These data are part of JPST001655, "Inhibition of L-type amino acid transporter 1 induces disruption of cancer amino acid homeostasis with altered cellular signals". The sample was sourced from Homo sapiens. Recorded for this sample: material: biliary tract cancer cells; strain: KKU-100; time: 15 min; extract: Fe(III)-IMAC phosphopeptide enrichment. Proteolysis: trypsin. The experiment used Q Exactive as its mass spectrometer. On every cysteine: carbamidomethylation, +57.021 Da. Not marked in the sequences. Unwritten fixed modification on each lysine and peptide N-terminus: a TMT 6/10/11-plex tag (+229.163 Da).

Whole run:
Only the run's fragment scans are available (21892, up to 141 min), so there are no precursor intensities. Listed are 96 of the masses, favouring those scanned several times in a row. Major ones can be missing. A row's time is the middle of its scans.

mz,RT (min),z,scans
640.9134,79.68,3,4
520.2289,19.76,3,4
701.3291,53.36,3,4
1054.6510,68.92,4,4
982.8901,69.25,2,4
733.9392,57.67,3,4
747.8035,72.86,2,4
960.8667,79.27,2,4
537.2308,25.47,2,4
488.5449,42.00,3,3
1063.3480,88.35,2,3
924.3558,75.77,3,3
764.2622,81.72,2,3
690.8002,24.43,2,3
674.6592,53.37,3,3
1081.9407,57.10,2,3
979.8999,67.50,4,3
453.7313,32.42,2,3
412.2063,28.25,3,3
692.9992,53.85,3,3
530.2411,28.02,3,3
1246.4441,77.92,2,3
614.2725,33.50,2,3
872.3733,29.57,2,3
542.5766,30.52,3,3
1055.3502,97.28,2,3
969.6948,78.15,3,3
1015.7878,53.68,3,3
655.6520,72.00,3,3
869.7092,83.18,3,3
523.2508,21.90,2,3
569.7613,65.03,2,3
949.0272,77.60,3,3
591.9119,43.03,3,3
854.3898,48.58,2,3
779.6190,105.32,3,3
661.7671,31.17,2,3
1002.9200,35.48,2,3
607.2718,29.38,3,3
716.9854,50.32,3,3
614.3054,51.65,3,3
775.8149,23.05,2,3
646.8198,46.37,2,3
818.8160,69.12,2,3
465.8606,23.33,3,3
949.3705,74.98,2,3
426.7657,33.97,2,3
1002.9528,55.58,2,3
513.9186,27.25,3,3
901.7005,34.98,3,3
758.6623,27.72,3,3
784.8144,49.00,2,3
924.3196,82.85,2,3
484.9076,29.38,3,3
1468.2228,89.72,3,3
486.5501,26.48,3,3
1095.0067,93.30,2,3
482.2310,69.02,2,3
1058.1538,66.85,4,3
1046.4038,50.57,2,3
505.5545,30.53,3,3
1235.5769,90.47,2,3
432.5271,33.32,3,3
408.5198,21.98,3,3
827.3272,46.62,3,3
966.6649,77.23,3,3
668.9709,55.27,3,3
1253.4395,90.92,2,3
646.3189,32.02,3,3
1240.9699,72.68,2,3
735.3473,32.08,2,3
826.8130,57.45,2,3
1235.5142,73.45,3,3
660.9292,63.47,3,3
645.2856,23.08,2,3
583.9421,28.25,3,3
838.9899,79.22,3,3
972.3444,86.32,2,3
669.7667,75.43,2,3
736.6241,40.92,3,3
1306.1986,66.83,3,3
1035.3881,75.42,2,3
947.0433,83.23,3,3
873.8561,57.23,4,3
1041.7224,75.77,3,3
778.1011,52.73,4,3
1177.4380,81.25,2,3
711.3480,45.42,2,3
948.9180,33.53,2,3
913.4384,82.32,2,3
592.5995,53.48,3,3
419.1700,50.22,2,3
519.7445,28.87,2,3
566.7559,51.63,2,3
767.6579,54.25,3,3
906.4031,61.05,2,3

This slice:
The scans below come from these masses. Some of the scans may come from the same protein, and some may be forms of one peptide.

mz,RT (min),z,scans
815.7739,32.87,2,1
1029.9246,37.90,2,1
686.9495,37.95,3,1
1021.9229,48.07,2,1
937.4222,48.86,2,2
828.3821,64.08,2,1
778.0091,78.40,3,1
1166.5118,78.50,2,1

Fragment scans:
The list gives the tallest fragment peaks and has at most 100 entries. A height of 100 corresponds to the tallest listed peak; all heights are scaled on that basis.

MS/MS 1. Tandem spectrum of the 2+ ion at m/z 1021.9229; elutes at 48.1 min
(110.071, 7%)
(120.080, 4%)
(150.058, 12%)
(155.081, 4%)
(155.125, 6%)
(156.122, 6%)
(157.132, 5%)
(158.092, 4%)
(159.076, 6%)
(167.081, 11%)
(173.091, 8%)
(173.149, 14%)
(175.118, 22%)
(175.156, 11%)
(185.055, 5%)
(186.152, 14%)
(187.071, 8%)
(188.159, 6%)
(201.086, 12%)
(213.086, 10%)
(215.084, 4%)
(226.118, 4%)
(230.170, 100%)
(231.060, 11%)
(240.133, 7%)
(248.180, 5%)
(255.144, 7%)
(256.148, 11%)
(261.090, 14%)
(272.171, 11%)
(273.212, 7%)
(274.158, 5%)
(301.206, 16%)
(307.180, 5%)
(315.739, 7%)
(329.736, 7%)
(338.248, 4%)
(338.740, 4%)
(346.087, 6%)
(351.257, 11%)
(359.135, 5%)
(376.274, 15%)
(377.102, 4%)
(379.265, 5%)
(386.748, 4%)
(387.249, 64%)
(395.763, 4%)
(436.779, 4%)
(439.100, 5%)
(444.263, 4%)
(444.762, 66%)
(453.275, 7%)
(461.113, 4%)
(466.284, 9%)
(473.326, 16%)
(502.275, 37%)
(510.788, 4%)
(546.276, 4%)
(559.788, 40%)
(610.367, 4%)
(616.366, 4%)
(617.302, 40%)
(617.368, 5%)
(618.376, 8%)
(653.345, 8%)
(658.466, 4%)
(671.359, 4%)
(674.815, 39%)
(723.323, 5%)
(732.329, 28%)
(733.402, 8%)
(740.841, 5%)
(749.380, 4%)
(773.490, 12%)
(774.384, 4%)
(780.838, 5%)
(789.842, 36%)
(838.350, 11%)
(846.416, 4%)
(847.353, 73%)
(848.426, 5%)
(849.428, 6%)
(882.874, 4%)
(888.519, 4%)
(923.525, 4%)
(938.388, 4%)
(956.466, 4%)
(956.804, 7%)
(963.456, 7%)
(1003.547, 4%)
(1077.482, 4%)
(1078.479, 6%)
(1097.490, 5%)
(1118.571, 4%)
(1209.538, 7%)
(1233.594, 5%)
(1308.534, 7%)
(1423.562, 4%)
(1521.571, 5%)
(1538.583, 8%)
Ion assignments: 150.058 is y1 +M, 301.206 is b1 +A, 658.466 is b2 +K, 773.490 is b3 +D, 888.519 is b4 +D, 1003.547 is b5 +D, 1118.571 is b6 +D, 1233.594 is b7 +D, 617.302 is b7(2+), 674.815 is b8(2+) +D, 732.329 is b9(2+) +D, 789.842 is b10(2+) +D, 847.353 is b11(2+) +D, 882.874 is b12(2+) +A, 261.090 is y2-18, 723.323 is b9-18(2+), 780.838 is b10-18(2+), 838.350 is b11-18(2+), 938.388 is b13-18(2+), 273.212 is a1, 346.087 is internal-DDD, 461.113 is internal-DDDD, 230.170 is cleaved tag
Ranked matches:
1. AKDDDDDDDDDAEM (99%)
Source protein: UPF0688 protein C1orf174 (C1orf174, Q8IYL3)

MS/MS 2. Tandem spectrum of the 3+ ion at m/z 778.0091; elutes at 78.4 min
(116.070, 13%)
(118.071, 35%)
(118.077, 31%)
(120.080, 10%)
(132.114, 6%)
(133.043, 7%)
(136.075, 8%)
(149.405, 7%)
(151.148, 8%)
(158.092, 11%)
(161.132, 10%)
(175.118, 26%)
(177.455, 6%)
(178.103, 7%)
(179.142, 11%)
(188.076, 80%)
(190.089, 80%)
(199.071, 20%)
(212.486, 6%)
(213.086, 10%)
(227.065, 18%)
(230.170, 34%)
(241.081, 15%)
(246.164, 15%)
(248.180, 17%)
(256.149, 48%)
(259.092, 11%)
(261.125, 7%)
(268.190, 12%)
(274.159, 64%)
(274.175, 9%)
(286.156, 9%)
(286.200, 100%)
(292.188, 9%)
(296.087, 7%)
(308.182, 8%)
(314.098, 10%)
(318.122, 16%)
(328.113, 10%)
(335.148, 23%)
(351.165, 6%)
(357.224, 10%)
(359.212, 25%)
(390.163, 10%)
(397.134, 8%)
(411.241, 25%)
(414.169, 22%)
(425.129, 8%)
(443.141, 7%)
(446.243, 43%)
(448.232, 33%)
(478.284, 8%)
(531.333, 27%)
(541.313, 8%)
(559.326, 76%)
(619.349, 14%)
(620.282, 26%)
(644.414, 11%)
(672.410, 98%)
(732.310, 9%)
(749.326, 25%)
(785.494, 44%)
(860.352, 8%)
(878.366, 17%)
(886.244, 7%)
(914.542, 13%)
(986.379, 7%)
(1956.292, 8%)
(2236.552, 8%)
Ion assignments: 175.118 is y1 +R, 335.148 is y2 +C, 448.232 is y3 +L, 620.282 is y5 +GD, 749.326 is y6 +E, 878.366 is y7 +E, 359.212 is b1 +E, 446.243 is b2 +S, 559.326 is b3 +L, 672.410 is b4 +L, 785.494 is b5 +L, 914.542 is b6 +E, 158.092 is y1-17, 318.122 is y2-17, 860.352 is y7-18, 541.313 is b3-18, 531.333 is a3, 644.414 is a4, 133.043 is Imm-C(cam), 230.170 is cleaved tag
Ranked matches:
1. ESLLLEDS(ph)EEEEGDLCR (99%)
Source protein: E3 ubiquitin-protein ligase MARCHF7 (MARCHF7, Q9H992)

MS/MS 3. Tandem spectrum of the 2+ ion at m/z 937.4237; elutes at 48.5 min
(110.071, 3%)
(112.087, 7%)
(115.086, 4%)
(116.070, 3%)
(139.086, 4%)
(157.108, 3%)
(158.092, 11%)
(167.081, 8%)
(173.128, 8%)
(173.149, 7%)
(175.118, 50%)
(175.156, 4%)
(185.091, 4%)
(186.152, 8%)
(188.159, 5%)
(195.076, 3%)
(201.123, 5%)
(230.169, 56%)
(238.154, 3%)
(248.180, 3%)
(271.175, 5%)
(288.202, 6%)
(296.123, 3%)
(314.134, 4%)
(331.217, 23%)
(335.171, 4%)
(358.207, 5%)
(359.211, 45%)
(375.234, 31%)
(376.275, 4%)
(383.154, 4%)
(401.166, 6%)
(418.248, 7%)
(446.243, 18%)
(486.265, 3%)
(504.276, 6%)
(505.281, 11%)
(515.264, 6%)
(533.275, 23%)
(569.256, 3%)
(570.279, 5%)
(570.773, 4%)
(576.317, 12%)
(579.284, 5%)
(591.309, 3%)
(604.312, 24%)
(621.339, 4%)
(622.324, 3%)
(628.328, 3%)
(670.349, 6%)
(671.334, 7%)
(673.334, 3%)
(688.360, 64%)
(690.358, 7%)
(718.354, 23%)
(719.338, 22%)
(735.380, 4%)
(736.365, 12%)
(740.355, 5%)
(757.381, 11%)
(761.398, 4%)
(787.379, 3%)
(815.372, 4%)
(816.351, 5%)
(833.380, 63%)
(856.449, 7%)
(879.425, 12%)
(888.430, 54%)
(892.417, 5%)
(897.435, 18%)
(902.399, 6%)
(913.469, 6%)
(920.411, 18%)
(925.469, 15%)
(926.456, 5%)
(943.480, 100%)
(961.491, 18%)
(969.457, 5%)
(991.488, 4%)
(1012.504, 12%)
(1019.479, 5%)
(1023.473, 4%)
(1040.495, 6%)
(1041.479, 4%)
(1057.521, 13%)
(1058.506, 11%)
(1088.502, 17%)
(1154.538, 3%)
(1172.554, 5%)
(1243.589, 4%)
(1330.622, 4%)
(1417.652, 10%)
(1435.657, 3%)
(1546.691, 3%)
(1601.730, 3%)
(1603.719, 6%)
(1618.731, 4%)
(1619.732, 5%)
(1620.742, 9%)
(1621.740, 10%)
Ion assignments: 175.118 is y1 +R, 288.202 is y2 +L, 375.234 is y3 +S, 504.276 is y4 +E, 591.309 is y5 +S, 688.360 is y6 +P, 359.211 is b1 +E, 446.243 is b2 +S, 533.275 is b3 +S, 604.312 is b4 +A, 718.354 is b5 +N, 833.380 is b6 +N(deam), 157.108 is y1-18, 158.092 is y1-17, 271.175 is y2-17, 358.207 is y3-17, 486.265 is y4-18, 670.349 is y6-18, 671.334 is y6-17, 757.381 is y7-18, 856.449 is y8-18, 943.480 is y9-98, 1058.506 is y10-98, 1172.554 is y11-98, 1243.589 is y12-98, 1330.622 is y13-98, 1417.652 is y14-98, 515.264 is b3-18, 815.372 is b6-18, 816.351 is b6-17, 902.399 is b7-98, 1088.502 is b9-98, 1601.730 is b14-98, 331.217 is a1, 418.248 is a2, 505.281 is a3, 576.317 is a4, 690.358 is a5, 888.430 is precursor-98(2+), 167.081 is internal-SP-18, 173.128 is internal-SL-28, 185.091 is internal-SP, 201.123 is internal-SL, 296.123 is internal-PSE-18, 314.134 is internal-PSE, 401.166 is internal-SPSE, 112.087 is Imm-R-17, 230.169 is cleaved tag
Ranked matches:
1. ESSANN(deam)S(ph)VSPSESLR (90%)
Source protein: Transducin-like enhancer protein 3 (TLE3, Q04726)

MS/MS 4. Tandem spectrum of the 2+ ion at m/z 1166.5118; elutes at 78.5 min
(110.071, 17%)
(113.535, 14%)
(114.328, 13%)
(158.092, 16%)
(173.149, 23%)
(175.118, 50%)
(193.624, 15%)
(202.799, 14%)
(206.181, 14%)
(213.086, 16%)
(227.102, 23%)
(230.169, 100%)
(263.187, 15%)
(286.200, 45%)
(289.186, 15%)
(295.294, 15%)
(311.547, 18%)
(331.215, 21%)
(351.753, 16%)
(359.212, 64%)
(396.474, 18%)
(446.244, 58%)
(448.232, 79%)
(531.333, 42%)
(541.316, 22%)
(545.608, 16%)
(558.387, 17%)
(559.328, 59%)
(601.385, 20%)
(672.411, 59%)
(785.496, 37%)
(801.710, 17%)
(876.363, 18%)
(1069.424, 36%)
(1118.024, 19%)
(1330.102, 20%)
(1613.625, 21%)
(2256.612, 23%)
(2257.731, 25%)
Same neutral mass as scan 2, at another charge and at about the same time. Shared peaks include scan 2's b1, b2, b3, b4, b5, y1 and y3.
Ion assignments: 175.118 is y1 +R, 448.232 is y3 +LC, 359.212 is b1 +E, 446.244 is b2 +S, 559.328 is b3 +L, 672.411 is b4 +L, 785.496 is b5 +L, 158.092 is y1-17, 541.316 is b3-18, 331.215 is a1, 531.333 is a3, 230.169 is cleaved tag
Ranked matches:
1. ESLLLEDS(ph)EEEEGDLCR (90%)
Source protein: E3 ubiquitin-protein ligase MARCHF7 (MARCHF7, Q9H992)

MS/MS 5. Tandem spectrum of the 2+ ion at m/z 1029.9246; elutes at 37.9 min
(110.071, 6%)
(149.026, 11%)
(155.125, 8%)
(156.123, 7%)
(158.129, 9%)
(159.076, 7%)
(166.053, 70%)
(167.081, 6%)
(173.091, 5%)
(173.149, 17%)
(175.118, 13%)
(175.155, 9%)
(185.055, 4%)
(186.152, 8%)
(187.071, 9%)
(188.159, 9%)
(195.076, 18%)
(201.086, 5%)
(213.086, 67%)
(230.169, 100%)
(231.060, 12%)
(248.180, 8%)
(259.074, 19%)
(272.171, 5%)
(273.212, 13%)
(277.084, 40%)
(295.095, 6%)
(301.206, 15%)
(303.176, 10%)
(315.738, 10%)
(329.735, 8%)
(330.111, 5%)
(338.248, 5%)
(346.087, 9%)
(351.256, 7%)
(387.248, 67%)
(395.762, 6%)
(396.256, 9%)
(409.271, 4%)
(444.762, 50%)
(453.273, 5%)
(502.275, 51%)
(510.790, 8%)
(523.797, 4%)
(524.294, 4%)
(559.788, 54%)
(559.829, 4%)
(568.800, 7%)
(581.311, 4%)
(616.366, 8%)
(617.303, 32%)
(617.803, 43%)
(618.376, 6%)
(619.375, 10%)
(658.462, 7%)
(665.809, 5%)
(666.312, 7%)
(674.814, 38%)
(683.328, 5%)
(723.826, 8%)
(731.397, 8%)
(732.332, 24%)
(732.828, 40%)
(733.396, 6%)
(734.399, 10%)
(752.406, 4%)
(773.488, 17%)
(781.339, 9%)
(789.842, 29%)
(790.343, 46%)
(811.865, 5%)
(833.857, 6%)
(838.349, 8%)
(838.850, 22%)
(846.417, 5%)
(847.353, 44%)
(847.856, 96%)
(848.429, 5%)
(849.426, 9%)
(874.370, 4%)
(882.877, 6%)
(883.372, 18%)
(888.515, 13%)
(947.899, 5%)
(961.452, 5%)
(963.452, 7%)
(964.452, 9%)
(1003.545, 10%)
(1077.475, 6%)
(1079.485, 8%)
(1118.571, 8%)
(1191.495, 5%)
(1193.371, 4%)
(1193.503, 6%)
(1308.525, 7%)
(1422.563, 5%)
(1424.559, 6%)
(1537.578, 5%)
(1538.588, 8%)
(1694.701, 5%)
Compared with scan 1, this peptide measures about 16.00 Da heavier. The peaks in common include that scan's b5, b6, b7(2+), b8(2+), b9(2+), b10(2+), b11(2+) and b12(2+).
Ion assignments: 166.053 is y1 +M(ox), 295.095 is y2 +E, 301.206 is b1 +A, 658.462 is b2 +K, 773.488 is b3 +D, 888.515 is b4 +D, 1003.545 is b5 +D, 1118.571 is b6 +D, 617.303 is b7(2+) +D, 674.814 is b8(2+) +D, 732.332 is b9(2+) +D, 789.842 is b10(2+) +D, 847.353 is b11(2+) +D, 882.877 is b12(2+) +A, 277.084 is y2-18, 665.809 is b8-18(2+), 838.349 is b11-18(2+), 273.212 is a1, 346.087 is internal-DDD, 230.169 is cleaved tag, 617.803 is b7(2+) isotope, 666.312 is b8-18(2+) isotope, 732.828 is b9(2+) isotope, 790.343 is b10(2+) isotope
Ranked matches:
1. AKDDDDDDDDDAEM(ox) (99%)
Source protein: UPF0688 protein C1orf174 (C1orf174, Q8IYL3)

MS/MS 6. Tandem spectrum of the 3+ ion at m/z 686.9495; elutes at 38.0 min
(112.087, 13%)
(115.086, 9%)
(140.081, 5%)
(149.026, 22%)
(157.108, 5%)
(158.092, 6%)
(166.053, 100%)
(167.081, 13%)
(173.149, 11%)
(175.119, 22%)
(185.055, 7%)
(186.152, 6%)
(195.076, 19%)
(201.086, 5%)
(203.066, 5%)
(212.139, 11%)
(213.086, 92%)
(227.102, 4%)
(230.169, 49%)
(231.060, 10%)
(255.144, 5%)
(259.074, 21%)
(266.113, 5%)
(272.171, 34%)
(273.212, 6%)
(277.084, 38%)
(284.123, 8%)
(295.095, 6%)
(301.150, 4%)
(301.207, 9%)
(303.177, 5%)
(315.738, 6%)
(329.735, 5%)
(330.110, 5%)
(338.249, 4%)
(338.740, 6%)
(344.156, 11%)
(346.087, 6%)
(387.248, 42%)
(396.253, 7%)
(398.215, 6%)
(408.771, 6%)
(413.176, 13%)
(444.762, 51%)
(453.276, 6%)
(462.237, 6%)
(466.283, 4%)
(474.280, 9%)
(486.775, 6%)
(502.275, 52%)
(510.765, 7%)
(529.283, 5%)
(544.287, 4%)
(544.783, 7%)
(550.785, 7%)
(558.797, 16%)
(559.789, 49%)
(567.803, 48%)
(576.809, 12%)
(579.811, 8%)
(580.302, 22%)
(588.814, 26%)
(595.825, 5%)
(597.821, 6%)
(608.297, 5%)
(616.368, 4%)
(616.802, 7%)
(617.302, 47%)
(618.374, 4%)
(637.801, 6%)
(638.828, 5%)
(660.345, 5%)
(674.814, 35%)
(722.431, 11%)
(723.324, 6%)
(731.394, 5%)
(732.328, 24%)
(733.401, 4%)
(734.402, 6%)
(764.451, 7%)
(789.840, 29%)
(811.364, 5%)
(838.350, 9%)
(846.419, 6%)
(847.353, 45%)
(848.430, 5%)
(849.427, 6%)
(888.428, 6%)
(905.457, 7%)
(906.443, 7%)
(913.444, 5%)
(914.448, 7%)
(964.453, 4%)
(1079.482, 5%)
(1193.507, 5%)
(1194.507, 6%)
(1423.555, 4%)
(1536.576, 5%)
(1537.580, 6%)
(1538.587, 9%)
Same neutral mass as scan 5, at another charge and at about the same time. Recurring here: that scan's b1, b7(2+), b8(2+), b9(2+), b10(2+), b11(2+), y1 and y2.
Ion assignments: 166.053 is y1 +M(ox), 295.095 is y2 +E, 301.207 is b1 +A, 329.735 is b2(2+) +K, 387.248 is b3(2+) +D, 444.762 is b4(2+) +D, 502.275 is b5(2+) +D, 559.789 is b6(2+) +D, 617.302 is b7(2+) +D, 674.814 is b8(2+) +D, 732.328 is b9(2+) +D, 789.840 is b10(2+) +D, 847.353 is b11(2+) +D, 277.084 is y2-18, 550.785 is b6-18(2+), 608.297 is b7-18(2+), 723.324 is b9-18(2+), 838.350 is b11-18(2+), 273.212 is a1, 201.086 is internal-AE, 203.066 is internal-DD-28, 231.060 is internal-DD, 346.087 is internal-DDD, 230.169 is cleaved tag
Ranked matches:
1. AKDDDDDDDDDAEM(ox) (99%)
Source protein: UPF0688 protein C1orf174 (C1orf174, Q8IYL3)

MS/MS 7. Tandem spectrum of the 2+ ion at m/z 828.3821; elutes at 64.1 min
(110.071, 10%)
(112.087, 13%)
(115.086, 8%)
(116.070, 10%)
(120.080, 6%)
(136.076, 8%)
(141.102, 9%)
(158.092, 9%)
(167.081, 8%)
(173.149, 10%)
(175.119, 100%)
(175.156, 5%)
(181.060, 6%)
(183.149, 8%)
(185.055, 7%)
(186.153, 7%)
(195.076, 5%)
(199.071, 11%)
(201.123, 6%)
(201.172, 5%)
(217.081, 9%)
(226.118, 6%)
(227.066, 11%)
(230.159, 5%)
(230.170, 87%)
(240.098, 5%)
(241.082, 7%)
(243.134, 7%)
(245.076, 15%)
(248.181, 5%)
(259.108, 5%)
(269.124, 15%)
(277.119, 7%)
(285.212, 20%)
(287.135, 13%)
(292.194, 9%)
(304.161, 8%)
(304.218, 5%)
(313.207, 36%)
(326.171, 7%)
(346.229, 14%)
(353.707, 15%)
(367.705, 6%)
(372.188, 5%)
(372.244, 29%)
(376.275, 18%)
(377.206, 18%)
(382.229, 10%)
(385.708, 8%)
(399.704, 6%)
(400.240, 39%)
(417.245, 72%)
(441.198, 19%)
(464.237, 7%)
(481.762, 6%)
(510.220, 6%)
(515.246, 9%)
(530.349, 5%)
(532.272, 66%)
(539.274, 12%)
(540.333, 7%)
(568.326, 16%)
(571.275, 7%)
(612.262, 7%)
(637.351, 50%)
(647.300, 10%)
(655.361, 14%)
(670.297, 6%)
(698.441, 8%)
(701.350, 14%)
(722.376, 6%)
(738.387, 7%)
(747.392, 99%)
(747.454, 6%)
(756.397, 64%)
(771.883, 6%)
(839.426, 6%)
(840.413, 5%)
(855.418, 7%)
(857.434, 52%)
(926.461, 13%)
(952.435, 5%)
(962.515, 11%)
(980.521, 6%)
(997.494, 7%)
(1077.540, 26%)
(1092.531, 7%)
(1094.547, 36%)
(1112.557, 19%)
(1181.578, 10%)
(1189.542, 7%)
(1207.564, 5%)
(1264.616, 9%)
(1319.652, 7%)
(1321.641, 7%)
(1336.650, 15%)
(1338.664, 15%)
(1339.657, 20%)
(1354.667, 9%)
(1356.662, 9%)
Ion assignments: 175.119 is y1 +R, 304.161 is y2 +E, 417.245 is y3 +I, 532.272 is y4 +D, 647.300 is y5 +D, 857.434 is y7 +PI, 377.206 is b1 +M(ox), 464.237 is b2 +S, 158.092 is y1-17, 287.135 is y2-17, 515.246 is y4-17, 839.426 is y7-18, 840.413 is y7-17, 926.461 is y8-98, 997.494 is y9-98, 1094.547 is y10-98, 1181.578 is y11-98, 400.240 is b2-64, 568.326 is b4-64, 701.350 is b5-98, 326.171 is internal-PID, 441.198 is internal-PIDD, 112.087 is Imm-R-17, 230.170 is cleaved tag
Ranked matches:
1. M(ox)SPAS(ph)PIDDIER (98%)
Source protein: ELL-associated factor 2 (EAF2, Q96CJ1)

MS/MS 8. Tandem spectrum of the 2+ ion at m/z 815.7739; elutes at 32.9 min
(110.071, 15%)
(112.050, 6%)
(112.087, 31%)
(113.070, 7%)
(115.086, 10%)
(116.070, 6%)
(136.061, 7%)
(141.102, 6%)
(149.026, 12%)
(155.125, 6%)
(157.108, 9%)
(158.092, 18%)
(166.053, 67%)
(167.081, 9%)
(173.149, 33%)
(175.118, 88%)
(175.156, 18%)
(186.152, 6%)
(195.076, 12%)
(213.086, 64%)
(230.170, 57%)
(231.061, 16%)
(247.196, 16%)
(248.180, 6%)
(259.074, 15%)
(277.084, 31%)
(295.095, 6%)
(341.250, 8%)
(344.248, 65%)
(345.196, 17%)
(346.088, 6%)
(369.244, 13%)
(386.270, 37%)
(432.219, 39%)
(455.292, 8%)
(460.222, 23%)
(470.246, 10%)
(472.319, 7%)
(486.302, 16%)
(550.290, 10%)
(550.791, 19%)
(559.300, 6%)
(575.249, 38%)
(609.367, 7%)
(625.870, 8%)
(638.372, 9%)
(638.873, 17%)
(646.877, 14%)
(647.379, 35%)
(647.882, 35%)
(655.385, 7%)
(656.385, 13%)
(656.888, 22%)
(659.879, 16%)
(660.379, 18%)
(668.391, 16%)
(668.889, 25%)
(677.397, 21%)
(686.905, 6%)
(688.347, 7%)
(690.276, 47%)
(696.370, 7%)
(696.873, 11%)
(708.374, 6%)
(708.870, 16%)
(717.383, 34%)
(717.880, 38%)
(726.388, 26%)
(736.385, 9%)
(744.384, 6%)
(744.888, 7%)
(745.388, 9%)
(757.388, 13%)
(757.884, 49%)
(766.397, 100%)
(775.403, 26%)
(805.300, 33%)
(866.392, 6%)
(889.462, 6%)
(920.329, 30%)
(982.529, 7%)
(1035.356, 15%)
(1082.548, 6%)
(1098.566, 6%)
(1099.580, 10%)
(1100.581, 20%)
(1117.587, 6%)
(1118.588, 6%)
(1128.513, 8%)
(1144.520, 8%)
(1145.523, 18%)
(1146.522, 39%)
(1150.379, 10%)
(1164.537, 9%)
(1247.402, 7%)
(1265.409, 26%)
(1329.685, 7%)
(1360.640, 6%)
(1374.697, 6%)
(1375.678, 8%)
Relative to scan 5, the neutral mass is about 428.30 Da lighter. The peaks in common include that scan's y1 and y2. Moved by the same mass: that scan's b3 to 345.196 (b1 here), b4 to 460.222 (b2 here), b5 to 575.249 (b3 here), b6 to 690.276 (b4 here).
Ion assignments: 166.053 is y1 +M(ox), 295.095 is y2 +E, 345.196 is b1 +D, 460.222 is b2 +D, 575.249 is b3 +D, 690.276 is b4 +D, 805.300 is b5 +D, 920.329 is b6 +D, 1035.356 is b7 +D, 1150.379 is b8 +D, 1265.409 is b9 +D, 277.084 is y2-18, 1247.402 is b9-18, 230.170 is cleaved tag
Ranked matches:
1. DDDDDDDDDAEM(ox) (99%)
Source protein: UPF0688 protein C1orf174 (C1orf174, Q8IYL3)

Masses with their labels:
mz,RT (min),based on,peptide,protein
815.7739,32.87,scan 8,DDDDDDDDDAEM(ox),C1orf174
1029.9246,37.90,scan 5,AKDDDDDDDDDAEM(ox),C1orf174
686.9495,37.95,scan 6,AKDDDDDDDDDAEM(ox),C1orf174
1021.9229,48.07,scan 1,AKDDDDDDDDDAEM,C1orf174
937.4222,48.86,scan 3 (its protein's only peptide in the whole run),ESSANN(deam)S(ph)VSPSESLR,TLE3 (rests on one peptide)
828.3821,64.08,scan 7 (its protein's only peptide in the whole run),M(ox)SPAS(ph)PIDDIER,EAF2 (rests on one peptide)
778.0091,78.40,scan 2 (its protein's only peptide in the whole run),ESLLLEDS(ph)EEEEGDLCR,MARCHF7 (rests on one peptide)
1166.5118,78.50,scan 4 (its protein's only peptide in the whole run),ESLLLEDS(ph)EEEEGDLCR,MARCHF7 (rests on one peptide)

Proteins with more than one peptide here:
- Scans 1, 5, 6 and 8: 2 peptides of UPF0688 protein C1orf174 (C1orf174, Q8IYL3). These scans cover residues 230-243 of its 243 residues.